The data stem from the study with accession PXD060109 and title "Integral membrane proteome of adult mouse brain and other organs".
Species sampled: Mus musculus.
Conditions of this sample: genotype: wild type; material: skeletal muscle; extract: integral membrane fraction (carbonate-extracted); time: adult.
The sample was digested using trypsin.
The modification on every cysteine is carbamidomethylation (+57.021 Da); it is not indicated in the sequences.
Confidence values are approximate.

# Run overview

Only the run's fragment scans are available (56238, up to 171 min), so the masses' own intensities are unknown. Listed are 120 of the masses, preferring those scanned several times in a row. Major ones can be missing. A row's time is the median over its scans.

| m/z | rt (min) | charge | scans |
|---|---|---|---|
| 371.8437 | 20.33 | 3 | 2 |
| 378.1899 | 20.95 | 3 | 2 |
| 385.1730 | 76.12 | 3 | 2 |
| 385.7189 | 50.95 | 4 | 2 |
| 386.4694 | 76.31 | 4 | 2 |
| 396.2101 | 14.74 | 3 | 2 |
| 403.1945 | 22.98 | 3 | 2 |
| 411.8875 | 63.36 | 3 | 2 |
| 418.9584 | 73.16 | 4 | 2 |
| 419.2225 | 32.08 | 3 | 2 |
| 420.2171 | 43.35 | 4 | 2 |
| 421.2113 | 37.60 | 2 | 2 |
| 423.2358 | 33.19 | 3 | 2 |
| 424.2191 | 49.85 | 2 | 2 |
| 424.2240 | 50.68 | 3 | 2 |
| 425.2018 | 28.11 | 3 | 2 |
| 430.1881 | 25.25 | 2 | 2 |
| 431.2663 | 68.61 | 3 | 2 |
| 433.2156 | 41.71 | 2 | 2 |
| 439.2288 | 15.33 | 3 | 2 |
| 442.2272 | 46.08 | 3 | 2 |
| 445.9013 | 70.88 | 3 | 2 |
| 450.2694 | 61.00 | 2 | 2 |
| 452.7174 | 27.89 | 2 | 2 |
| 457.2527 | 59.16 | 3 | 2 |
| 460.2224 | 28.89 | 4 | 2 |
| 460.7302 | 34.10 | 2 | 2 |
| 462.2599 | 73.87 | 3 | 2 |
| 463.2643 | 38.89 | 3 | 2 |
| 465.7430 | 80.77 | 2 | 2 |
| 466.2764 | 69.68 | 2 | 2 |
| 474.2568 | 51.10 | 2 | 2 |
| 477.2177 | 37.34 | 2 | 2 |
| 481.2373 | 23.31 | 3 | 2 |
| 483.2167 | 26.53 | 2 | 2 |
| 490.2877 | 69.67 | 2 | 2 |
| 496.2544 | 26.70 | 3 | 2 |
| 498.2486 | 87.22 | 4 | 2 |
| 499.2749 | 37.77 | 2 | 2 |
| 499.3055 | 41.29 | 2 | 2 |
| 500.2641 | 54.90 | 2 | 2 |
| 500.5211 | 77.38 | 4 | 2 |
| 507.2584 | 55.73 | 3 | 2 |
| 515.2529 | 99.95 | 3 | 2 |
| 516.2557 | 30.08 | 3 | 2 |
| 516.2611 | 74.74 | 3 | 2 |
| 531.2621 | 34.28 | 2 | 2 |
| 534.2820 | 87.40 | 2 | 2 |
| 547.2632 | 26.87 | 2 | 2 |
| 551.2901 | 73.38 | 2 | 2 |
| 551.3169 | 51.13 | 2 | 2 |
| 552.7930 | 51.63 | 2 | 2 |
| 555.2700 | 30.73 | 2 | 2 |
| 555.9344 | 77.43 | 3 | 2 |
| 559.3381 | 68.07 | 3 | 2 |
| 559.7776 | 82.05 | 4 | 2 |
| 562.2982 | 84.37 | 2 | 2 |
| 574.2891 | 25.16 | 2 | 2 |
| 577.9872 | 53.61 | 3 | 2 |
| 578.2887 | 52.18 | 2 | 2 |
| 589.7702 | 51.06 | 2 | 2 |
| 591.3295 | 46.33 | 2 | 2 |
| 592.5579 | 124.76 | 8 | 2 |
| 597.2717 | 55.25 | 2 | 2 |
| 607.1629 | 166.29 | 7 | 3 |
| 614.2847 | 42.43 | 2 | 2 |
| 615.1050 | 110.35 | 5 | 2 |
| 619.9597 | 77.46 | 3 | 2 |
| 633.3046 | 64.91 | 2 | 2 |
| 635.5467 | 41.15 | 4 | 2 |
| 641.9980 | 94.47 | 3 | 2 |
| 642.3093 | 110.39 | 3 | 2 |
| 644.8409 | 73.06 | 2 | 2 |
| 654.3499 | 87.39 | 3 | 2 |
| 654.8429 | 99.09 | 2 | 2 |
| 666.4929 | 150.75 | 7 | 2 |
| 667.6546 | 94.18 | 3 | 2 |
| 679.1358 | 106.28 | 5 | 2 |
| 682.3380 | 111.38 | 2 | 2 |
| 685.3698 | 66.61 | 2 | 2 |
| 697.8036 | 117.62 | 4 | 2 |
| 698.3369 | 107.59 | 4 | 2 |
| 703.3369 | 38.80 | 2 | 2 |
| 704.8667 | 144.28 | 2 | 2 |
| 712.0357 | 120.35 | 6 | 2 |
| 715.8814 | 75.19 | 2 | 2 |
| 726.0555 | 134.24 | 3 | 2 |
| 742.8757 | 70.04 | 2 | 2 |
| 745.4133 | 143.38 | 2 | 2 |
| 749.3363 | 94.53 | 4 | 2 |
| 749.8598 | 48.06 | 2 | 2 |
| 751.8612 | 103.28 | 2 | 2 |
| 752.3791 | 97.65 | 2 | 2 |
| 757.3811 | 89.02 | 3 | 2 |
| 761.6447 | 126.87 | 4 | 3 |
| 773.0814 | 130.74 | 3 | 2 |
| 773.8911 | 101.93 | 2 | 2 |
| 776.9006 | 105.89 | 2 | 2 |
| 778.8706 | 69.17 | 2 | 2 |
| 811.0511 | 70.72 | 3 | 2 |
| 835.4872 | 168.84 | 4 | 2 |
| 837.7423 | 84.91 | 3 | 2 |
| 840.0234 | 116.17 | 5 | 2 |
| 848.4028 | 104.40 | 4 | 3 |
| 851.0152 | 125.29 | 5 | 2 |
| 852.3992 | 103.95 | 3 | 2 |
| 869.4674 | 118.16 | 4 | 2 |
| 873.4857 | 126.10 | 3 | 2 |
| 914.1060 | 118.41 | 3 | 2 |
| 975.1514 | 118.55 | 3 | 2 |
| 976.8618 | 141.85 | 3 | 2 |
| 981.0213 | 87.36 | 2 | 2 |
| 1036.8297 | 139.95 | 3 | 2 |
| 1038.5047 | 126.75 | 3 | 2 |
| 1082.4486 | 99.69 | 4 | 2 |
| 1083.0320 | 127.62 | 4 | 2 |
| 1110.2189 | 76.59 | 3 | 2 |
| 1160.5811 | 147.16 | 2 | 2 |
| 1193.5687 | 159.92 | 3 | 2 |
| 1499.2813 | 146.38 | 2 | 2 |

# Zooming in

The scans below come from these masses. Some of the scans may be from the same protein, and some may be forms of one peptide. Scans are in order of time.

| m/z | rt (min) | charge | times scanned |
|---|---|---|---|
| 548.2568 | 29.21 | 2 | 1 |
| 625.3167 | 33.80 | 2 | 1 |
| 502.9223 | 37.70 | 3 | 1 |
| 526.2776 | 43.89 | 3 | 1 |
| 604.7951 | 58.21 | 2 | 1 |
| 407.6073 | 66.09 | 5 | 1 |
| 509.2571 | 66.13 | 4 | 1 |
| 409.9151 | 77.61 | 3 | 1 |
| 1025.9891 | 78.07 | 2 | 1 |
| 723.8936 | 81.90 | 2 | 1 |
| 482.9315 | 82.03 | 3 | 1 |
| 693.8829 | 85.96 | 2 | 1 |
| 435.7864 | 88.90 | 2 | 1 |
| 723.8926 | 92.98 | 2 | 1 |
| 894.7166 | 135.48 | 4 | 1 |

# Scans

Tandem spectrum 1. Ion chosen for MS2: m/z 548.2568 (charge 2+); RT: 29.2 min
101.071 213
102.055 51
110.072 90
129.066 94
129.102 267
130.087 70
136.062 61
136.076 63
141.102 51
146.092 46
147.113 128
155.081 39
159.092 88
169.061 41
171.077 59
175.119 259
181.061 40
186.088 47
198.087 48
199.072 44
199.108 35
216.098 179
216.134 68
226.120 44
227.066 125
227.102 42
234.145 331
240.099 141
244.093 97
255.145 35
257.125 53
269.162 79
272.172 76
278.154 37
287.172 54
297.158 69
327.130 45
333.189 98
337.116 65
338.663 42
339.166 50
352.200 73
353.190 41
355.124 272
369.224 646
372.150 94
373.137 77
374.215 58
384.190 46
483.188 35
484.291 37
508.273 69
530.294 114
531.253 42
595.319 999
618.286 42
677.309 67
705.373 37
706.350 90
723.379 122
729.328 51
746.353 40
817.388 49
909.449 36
Top hit: EDQQPEPPR
Probability correct: 0.99
What each peak is: y_1 +R at 175.119, y_2 +P at 272.172, y_3 +P at 369.224, y_5 +PE at 595.319, y_6 +Q at 723.379, b_3 +EDQ at 373.137, y_2-NH3 at 255.145, y_3-NH3 at 352.200, y_6-H2O at 705.373, y_6-NH3 at 706.350, y_6-H2O++ at 353.190, b_2-H2O at 227.066, b_3-H2O at 355.124, b_4-H2O at 483.188, a_1 at 102.055, int(PE-CO) at 199.108, int(DQ-CO) at 216.098, int(QP) at 226.120, int(PE) at 227.102, int(DQ) at 244.093, int(QQ) at 257.125, int(DQQ) at 372.150, immonium Q at 101.071

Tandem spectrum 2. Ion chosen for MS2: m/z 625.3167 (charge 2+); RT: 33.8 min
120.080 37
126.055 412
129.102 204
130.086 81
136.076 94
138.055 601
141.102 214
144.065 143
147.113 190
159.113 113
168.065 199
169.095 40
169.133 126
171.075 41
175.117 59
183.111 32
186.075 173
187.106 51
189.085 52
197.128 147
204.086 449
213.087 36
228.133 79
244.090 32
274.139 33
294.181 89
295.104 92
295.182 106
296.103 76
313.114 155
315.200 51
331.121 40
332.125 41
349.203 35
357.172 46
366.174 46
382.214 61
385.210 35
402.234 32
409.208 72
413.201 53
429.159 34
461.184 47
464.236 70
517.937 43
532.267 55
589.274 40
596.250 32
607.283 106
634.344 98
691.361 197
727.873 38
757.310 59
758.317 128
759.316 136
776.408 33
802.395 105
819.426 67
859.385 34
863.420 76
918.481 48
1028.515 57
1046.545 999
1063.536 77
Top hit: GAVQGGLDTTK + O-linked sugar of composition HexNAc1 (+203.079 Da) (site open)
Probability correct: 0.90
What each peak is: y_1 +K at 147.113, y_3 +TT at 349.203, y_4 +D at 464.236, y_6 +GL at 634.344, y_7 +G at 691.361, y_8 +Q at 819.426, y_9 +V at 918.481, b_3 +GAV at 228.133, y_1-H2O at 129.102, y_1-NH3 at 130.086, y_8-NH3 at 802.395, HexNAc fragment at 138.055, HexNAc fragment at 144.065, HexNAc-2H2O at 168.065, HexNAc-H2O at 186.075, HexNAc at 204.086, Y0 at 1046.545

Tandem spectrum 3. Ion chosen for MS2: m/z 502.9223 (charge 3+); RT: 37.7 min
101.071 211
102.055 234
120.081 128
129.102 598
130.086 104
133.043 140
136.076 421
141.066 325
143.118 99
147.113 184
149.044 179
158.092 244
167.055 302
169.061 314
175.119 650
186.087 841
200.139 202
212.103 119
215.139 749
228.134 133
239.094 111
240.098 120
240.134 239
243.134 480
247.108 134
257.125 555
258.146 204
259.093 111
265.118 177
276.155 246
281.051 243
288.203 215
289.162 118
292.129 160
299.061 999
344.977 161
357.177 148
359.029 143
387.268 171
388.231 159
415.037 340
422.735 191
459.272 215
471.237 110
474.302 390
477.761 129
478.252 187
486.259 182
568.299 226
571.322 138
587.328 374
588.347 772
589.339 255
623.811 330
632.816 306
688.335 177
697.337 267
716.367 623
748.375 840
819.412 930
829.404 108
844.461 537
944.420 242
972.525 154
Top hit: LEEYQKEQAVNR
Probability correct: 0.99
What each peak is: y_1 +R at 175.119, y_2 +N at 289.162, y_3 +V at 388.231, y_4 +A at 459.272, y_5 +Q at 587.328, y_6 +E at 716.367, y_7 +K at 844.461, y_7++ at 422.735, y_8 +Q at 972.525, y_9++ +Y at 568.299, y_10++ +E at 632.816, y_11++ +E at 697.337, b_2 +LE at 243.134, y_1-NH3 at 158.092, y_8-H2O++ at 477.761, y_8-NH3++ at 478.252, y_10-H2O++ at 623.811, y_11-H2O++ at 688.335, a_2 at 215.139, immonium Q at 101.071, immonium E at 102.055, immonium Y at 136.076

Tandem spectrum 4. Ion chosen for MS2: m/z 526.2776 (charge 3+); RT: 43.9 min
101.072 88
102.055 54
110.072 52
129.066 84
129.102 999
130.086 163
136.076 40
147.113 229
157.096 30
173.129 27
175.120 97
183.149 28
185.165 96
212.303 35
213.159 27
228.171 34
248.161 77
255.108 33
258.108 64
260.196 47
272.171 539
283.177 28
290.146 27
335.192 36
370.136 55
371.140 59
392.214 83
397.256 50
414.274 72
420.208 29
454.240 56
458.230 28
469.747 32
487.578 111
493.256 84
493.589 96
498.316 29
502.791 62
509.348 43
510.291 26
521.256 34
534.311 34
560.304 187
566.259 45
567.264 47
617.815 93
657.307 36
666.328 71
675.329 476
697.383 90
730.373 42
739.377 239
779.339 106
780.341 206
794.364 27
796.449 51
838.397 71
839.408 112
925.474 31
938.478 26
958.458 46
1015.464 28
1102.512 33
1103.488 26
Top hit: VKDDDRITLEGSTK
Probability correct: 0.99
What each peak is: y_1 +K at 147.113, y_2 +T at 248.161, y_3 +S at 335.192, y_4 +G at 392.214, y_5 +E at 521.256, y_9++ at 502.791, y_10++ +D at 560.304, y_11++ +D at 617.815, y_12++ +D at 675.329, y_13++ +K at 739.377, y_13+++ at 493.256, b_2 +VK at 228.171, y_1-H2O at 129.102, y_1-NH3 at 130.086, y_12-H2O++ at 666.328, y_13-H2O++ at 730.373, b_8-H2O at 925.474, immonium E at 102.055, y_13+++ M+1 at 493.589

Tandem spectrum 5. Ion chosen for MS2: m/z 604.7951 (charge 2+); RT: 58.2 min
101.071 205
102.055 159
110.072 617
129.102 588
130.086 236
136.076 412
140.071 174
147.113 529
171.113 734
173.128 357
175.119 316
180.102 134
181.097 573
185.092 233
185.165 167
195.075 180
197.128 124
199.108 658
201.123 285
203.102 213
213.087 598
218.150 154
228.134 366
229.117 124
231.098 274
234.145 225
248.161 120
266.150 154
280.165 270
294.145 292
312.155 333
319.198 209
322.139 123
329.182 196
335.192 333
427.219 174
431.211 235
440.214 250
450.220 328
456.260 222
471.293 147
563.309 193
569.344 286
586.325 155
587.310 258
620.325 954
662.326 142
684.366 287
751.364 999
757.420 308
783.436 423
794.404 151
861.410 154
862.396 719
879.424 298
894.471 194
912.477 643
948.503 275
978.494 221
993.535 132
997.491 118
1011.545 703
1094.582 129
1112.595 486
Top hit: ETVQMGLDTSK
Probability correct: 0.99
What each peak is: y_1 +K at 147.113, y_2 +S at 234.145, y_3 +T at 335.192, y_4 +D at 450.220, y_5 +L at 563.309, y_6 +G at 620.325, y_7 +M at 751.364, y_8 +Q at 879.424, y_8++ at 440.214, y_9 +V at 978.494, b_2 +ET at 231.098, y_1-H2O at 129.102, y_1-NH3 at 130.086, y_8-H2O at 861.410, y_8-NH3 at 862.396, y_8-H2O++ at 431.211, b_2-H2O at 213.087, b_3-H2O at 312.155, a_1 at 102.055, a_2 at 203.102, int(TVQ) at 329.182, immonium Q at 101.071

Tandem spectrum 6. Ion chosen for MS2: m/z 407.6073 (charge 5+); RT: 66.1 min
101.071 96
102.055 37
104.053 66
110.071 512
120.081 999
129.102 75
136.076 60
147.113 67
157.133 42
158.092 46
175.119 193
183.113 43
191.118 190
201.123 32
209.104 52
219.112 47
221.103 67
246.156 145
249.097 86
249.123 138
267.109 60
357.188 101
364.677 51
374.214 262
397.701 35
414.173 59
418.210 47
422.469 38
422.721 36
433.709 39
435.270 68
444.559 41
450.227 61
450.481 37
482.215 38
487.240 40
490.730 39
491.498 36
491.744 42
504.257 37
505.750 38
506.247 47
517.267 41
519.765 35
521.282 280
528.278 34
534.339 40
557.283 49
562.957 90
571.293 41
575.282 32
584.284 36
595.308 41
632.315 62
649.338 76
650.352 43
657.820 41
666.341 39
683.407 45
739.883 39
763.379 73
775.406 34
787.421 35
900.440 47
Top hit: AFEHALSHIQHNQFQAR
Probability correct: 0.99
What each peak is: y_1 +R at 175.119, y_2 +A at 246.156, y_3 +Q at 374.214, y_4 +F at 521.282, y_5 +Q at 649.338, y_6 +N at 763.379, y_7 +H at 900.440, y_9++ +IQ at 571.293, y_12++ +LSH at 739.883, y_13++ +A at 775.406, y_13+++ at 517.267, y_14+++ +H at 562.957, b_2 +AF at 219.112, y_1-NH3 at 158.092, y_3-NH3 at 357.188, y_4-NH3 at 504.257, y_5-NH3 at 632.315, y_8-NH3++ at 506.247, a_2 at 191.118, int(LS-H2O) at 183.113, int(LS) at 201.123, int(HA) at 209.104, int(EH-H2O) at 249.097, int(EH) at 267.109, int(FEH) at 414.173, immonium Q at 101.071, immonium E at 102.055, immonium H at 110.071, immonium F at 120.081

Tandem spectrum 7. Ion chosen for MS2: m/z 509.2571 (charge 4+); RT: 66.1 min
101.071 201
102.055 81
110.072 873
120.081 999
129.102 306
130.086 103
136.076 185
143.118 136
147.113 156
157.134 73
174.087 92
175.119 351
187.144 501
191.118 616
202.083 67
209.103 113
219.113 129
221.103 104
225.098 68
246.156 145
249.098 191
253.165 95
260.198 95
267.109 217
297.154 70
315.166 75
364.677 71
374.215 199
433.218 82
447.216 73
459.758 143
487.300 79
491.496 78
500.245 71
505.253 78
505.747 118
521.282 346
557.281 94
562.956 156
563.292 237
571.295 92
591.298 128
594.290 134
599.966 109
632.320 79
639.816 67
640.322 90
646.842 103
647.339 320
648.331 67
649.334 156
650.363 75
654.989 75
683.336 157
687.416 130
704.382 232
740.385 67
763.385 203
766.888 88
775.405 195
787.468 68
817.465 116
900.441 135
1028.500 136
Same neutral mass as scan 6, at another charge and at about the same time. The peaks in common include that scan's y_3, y_4, y_5, y_6, y_7, y_9++, y_13++ and y_14+++.
Top hit: AFEHALSHIQHNQFQAR
Probability correct: 0.99
What each peak is: y_1 +R at 175.119, y_2 +A at 246.156, y_3 +Q at 374.215, y_4 +F at 521.282, y_5 +Q at 649.334, y_6 +N at 763.385, y_7 +H at 900.441, y_8 +Q at 1028.500, y_9++ +I at 571.295, y_11++ +SH at 683.336, y_13++ +AL at 775.405, y_14+++ +H at 562.956, y_16+++ +FE at 654.989, y_16++++ at 491.496, b_2 +AF at 219.113, b_8++ at 447.216, b_13+++ at 505.253, y_5-NH3 at 632.320, y_13-NH3++ at 766.888, a_2 at 191.118, int(HA) at 209.103, int(SH) at 225.098, int(EH-H2O) at 249.098, int(EH) at 267.109, immonium Q at 101.071, immonium E at 102.055, immonium H at 110.072, immonium F at 120.081, y_14+++ M+1 at 563.292

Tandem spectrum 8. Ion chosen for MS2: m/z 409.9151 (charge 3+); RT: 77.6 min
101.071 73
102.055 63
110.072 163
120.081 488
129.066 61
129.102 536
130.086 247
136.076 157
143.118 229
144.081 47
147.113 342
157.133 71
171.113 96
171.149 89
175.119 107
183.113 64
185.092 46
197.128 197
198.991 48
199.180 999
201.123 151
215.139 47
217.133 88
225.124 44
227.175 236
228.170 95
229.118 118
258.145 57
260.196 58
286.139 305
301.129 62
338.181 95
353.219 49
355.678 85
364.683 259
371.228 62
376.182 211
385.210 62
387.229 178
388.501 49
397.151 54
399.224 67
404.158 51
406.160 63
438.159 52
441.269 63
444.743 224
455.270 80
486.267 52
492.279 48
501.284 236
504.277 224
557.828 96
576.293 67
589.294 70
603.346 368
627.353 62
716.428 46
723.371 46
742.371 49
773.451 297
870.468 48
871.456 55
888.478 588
Top hit: ILIDGIVKNDK
Probability correct: 0.99
What each peak is: y_1 +K at 147.113, y_3 +ND at 376.182, y_4 +K at 504.277, y_5 +V at 603.346, y_6 +I at 716.428, y_7 +G at 773.451, y_7++ at 387.229, y_8 +D at 888.478, y_8++ at 444.743, y_9++ +I at 501.284, y_10++ +L at 557.828, b_2 +IL at 227.175, y_1-H2O at 129.102, y_1-NH3 at 130.086, y_4-H2O at 486.267, y_8-H2O at 870.468, y_8-NH3 at 871.456, y_9-H2O++ at 492.279, a_2 at 199.180, int(GI-CO) at 143.118, int(GI) at 171.113, int(ID-CO) at 201.123, int(VK) at 228.170, int(ID) at 229.118, int(IDG) at 286.139, int(DGIV) at 385.210, int(LIDG) at 399.224

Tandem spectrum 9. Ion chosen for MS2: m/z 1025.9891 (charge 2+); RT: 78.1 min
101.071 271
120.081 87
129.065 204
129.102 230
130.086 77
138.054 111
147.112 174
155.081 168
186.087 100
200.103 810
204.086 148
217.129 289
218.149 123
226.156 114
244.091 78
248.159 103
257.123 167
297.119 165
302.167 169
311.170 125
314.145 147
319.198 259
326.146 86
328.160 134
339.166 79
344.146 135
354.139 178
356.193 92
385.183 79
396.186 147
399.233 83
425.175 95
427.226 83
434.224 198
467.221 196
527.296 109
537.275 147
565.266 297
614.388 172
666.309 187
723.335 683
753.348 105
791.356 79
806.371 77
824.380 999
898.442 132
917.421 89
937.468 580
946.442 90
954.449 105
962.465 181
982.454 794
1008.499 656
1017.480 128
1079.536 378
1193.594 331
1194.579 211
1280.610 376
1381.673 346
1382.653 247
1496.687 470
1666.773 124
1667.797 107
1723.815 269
Top hit: GAAQGGLDTSNAALTGTMDTAK
Probability correct: 0.99
What each peak is: y_1 +K at 147.112, y_2 +A at 218.149, y_3 +T at 319.198, y_4 +D at 434.224, y_5 +M at 565.266, y_6 +T at 666.309, y_7 +G at 723.335, y_8 +T at 824.380, y_9 +L at 937.468, y_10 +A at 1008.499, y_11 +A at 1079.536, y_12 +N at 1193.594, y_13 +S at 1280.610, y_14 +T at 1381.673, y_15 +D at 1496.687, y_17 +GL at 1666.773, y_18 +G at 1723.815, b_2 +GA at 129.065, b_3 +A at 200.103, b_4 +Q at 328.160, b_5 +G at 385.183, y_1-H2O at 129.102, y_1-NH3 at 130.086, y_3-NH3 at 302.167, y_8-H2O at 806.371, b_6-NH3 at 425.175, b_7-H2O at 537.275, b_9-H2O at 753.348, a_2 at 101.071, precursor-NH3++ at 1017.480, int(QG) at 186.087, int(AQG) at 257.123, int(AQGG) at 314.145, int(QGGL) at 356.193

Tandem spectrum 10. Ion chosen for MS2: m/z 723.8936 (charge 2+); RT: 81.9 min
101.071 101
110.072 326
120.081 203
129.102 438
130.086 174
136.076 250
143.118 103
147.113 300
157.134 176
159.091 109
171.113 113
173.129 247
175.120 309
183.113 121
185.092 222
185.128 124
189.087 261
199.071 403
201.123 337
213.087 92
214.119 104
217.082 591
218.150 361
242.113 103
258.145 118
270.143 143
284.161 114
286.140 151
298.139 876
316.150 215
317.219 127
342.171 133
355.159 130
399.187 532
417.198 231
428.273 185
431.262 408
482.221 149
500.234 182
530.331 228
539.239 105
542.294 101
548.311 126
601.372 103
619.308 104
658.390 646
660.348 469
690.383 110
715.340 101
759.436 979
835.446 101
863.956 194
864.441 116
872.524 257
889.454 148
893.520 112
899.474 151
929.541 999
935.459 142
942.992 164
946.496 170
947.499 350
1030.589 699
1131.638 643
Top hit: DTVTTGLTGAVNVAK
Probability correct: 0.99
What each peak is: y_1 +K at 147.113, y_2 +A at 218.150, y_3 +V at 317.219, y_4 +N at 431.262, y_5 +V at 530.331, y_6 +A at 601.372, y_7 +G at 658.390, y_8 +T at 759.436, y_9 +L at 872.524, y_10 +G at 929.541, y_11 +T at 1030.589, y_12 +T at 1131.638, b_2 +DT at 217.082, b_3 +V at 316.150, b_4 +T at 417.198, y_1-H2O at 129.102, y_1-NH3 at 130.086, y_2-NH3 at 201.123, b_2-H2O at 199.071, b_3-H2O at 298.139, b_4-H2O at 399.187, b_5-H2O at 500.234, a_2 at 189.087, int(GL-CO) at 143.118, int(GL) at 171.113, int(VN) at 214.119

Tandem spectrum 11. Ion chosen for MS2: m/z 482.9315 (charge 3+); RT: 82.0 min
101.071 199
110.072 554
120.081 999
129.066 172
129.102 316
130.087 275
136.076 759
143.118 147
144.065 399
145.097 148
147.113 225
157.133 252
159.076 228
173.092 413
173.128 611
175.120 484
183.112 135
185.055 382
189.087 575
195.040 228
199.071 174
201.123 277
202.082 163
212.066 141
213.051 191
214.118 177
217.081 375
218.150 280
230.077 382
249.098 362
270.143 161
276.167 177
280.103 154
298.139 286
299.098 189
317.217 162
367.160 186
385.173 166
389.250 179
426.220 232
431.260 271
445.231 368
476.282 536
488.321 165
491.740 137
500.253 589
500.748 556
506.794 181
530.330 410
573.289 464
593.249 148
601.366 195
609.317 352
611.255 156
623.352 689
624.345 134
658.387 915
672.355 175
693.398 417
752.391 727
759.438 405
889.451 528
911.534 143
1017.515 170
Same neutral mass as scan 10, at another charge and at about the same time. The peaks in common include scan 10's y_1, y_2, y_3, y_4, y_5, y_6, y_7 and y_8.
Top hit: DTVTTGLTGAVNVAK
Probability correct: 0.99
What each peak is: y_1 +K at 147.113, y_2 +A at 218.150, y_3 +V at 317.217, y_4 +N at 431.260, y_5 +V at 530.330, y_6 +A at 601.366, y_7 +G at 658.387, y_8 +T at 759.438, b_2 +DT at 217.081, y_1-H2O at 129.102, y_1-NH3 at 130.087, y_2-NH3 at 201.123, y_10-H2O at 911.534, y_11-H2O++ at 506.794, b_2-H2O at 199.071, b_3-H2O at 298.139, a_2 at 189.087
Likely also present: DNSIQHEFSLTR, 3+, precursor 482.90. Ions: y_1 at 175.120, b_2 at 230.077, y_2 at 276.167, y_3 at 389.250, y_4 at 476.282, y_5 at 623.352, y_6 at 752.391, y_7 at 889.451, y_8 at 1017.515

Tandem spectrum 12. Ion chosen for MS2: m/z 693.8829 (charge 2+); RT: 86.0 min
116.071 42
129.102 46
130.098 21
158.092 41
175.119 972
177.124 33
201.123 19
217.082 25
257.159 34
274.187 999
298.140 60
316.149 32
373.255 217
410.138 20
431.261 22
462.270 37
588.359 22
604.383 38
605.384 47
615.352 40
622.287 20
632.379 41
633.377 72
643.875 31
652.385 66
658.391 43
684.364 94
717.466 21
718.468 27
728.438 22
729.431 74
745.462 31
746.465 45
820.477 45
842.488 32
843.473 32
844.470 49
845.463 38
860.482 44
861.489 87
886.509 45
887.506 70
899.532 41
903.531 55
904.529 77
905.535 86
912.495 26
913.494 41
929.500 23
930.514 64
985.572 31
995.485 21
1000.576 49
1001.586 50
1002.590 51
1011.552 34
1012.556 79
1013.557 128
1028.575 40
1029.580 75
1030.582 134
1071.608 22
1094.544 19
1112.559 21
Top hit: DTVATGLAGAVNVAK
Probability correct: 0.90
What each peak is: y_4 at 431.261, y_7 +GAV at 658.391, y_8 +A at 729.431, y_10 +GL at 899.532, y_11 +T at 1000.576, y_12 +A at 1071.608, b_2 +DT at 217.082, b_3 +V at 316.149, y_1-H2O at 129.102, y_2-NH3 at 201.123, b_3-H2O at 298.140, y_11 M+1 at 1001.586, y_11 M+2 at 1002.590

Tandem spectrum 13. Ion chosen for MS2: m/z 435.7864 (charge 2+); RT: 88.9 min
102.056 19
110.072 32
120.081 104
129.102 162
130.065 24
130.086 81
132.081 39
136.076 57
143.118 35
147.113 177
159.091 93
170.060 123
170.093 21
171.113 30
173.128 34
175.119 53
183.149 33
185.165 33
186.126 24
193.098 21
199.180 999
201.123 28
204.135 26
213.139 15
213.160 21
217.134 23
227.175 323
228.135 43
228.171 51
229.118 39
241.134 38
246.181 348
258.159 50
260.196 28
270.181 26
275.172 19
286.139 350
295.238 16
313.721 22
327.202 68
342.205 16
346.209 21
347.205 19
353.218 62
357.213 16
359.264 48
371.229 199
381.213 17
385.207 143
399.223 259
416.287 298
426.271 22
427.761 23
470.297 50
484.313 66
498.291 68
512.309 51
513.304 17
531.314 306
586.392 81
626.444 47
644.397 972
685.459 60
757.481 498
Relative to scan 8, the neutral mass is about 357.17 Da lighter. The peaks in common include that scan's b_2 and y_1. Moved by the same mass: scan 8's y_5 to 246.181 (y_2 here), y_6 to 359.264 (y_3 here), y_7 to 416.287 (y_4 here), y_8 to 531.314 (y_5 here).
Top hit: ILIDGIVK
Probability correct: 0.99
What each peak is: y_1 +K at 147.113, y_2 +V at 246.181, y_3 +I at 359.264, y_4 +G at 416.287, y_5 +D at 531.314, y_6 +I at 644.397, y_7 +L at 757.481, b_2 +IL at 227.175, b_5 +IDG at 512.309, y_1-H2O at 129.102, y_1-NH3 at 130.086, y_2-H2O at 228.171, y_5-H2O at 513.304, a_2 at 199.180, a_5 at 484.313, int(GI-CO) at 143.118, int(GI) at 171.113, int(IV-CO) at 185.165, int(ID-CO) at 201.123, int(IV) at 213.160, int(ID) at 229.118, int(GIV) at 270.181, int(IDG) at 286.139, int(LID) at 342.205, int(DGIV) at 385.207, int(LIDG) at 399.223

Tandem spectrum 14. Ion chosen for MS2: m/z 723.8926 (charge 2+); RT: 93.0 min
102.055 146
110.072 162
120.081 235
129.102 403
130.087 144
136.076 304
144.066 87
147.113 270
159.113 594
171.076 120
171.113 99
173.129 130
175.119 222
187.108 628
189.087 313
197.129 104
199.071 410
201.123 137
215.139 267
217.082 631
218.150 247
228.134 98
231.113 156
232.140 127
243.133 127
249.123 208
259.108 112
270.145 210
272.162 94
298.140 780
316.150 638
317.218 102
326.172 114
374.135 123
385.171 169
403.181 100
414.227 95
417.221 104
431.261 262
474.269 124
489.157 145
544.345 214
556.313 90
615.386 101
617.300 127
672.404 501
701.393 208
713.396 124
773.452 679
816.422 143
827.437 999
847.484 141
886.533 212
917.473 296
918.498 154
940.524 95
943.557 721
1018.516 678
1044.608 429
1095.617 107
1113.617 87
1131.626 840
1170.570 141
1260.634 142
Top hit: DTVSTGLTGALNVAK
Probability correct: 0.99
What each peak is: y_1 +K at 147.113, y_2 +A at 218.150, y_3 +V at 317.218, y_4 +N at 431.261, y_5 +L at 544.345, y_6 +A at 615.386, y_7 +G at 672.404, y_8 +T at 773.452, y_9 +L at 886.533, y_10 +G at 943.557, y_11 +T at 1044.608, y_12 +S at 1131.626, b_2 +DT at 217.082, b_3 +V at 316.150, b_4 +S at 403.181, y_1-H2O at 129.102, y_1-NH3 at 130.087, y_2-NH3 at 201.123, y_12-H2O at 1113.617, b_2-H2O at 199.071, b_3-H2O at 298.140, b_4-H2O at 385.171, a_2 at 189.087, int(VS-CO) at 159.113, int(GL) at 171.113, int(VS) at 187.108, int(LT-H2O) at 197.129, int(LT) at 215.139, int(LN) at 228.134, int(TGL) at 272.162

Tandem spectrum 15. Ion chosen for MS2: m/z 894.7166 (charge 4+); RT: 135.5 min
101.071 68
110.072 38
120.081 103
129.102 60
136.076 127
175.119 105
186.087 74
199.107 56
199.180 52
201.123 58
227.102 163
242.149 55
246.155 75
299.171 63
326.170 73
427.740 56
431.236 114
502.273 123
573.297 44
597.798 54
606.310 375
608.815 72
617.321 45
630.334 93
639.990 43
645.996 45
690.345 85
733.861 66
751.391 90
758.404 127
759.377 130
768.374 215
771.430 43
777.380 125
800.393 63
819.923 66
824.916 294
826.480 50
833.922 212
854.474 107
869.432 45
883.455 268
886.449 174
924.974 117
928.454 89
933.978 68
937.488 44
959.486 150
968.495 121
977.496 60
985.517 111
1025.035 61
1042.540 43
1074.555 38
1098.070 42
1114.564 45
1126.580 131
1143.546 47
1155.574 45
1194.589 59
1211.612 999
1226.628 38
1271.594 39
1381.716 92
Top hit: LCTLAHQLHAAYSSLVTSLQGLPEVQQQAGQAR
Probability correct: 0.99
What each peak is: y_1 +R at 175.119, y_2 +A at 246.155, y_4 +GQ at 431.236, y_5 +A at 502.273, y_6 +Q at 630.334, y_8 +QQ at 886.449, y_9 +V at 985.517, y_10 +E at 1114.564, y_11 +P at 1211.612, y_11++ at 606.310, y_13 +GL at 1381.716, b_8 at 937.488, b_9 +H at 1074.555, b_10++ +A at 573.297, b_11++ +A at 608.815, b_12++ +Y at 690.345, b_13++ +S at 733.861, b_14++ +S at 777.380, b_15++ +L at 833.922, b_16++ +V at 883.455, b_17++ +T at 933.978, b_18++ +S at 977.496, b_20++ +LQ at 1098.070, b_21++ +G at 1126.580, b_21+++ at 751.391, y_9-NH3 at 968.495, y_11-NH3 at 1194.589, y_11-NH3++ at 597.798, b_14-H2O++ at 768.374, b_15-H2O++ at 824.916, b_17-H2O++ at 924.974, b_19-H2O++ at 1025.035, int(QG) at 186.087, int(PE-CO) at 199.107, int(SL) at 201.123, int(PE) at 227.102, int(QL) at 242.149, int(LQG) at 299.171, int(PEV) at 326.170, immonium Q at 101.071, immonium H at 110.072, immonium Y at 136.076

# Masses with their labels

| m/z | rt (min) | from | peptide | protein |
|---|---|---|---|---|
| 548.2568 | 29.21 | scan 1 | EDQQPEPPR | Lrrn4cl |
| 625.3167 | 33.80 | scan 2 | GAVQGGLDTTK + O-linked sugar of composition HexNAc1 (+203.079 Da) (site open) | Plin4 |
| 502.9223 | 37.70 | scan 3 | LEEYQKEQAVNR | Smim20 |
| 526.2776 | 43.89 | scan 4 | VKDDDRITLEGSTK | Scn4b |
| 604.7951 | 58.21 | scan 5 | ETVQMGLDTSK | Plin4 |
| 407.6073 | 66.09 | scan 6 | AFEHALSHIQHNQFQAR | Plin4 |
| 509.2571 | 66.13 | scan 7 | AFEHALSHIQHNQFQAR | Plin4 |
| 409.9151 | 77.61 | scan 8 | ILIDGIVKNDK | Scn4b |
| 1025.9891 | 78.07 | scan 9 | GAAQGGLDTSNAALTGTMDTAK | Plin4 |
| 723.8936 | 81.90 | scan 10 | DTVTTGLTGAVNVAK | Plin4 |
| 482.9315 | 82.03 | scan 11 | DTVTTGLTGAVNVAK | Plin4 |
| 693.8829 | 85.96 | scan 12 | DTVATGLAGAVNVAK | Plin4 |
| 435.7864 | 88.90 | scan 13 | ILIDGIVK | Scn4b |
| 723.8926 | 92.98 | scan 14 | DTVSTGLTGALNVAK | a variant or close relative of Plin4 |
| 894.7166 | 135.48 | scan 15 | LCTLAHQLHAAYSSLVTSLQGLPEVQQQAGQAR | Plin4 |

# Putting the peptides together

- Scans 2, 5, 6, 7, 9, 10, 11, 12, 14 and 15: 8 peptides of Perilipin-4 (Plin4, O88492) or of its close relatives.
- Scans 4, 8 and 13: 3 peptides of Sodium channel regulatory subunit beta-4 (Scn4b, Q7M729). These scans cover residues 78-88 and 95-108 of its 228 residues.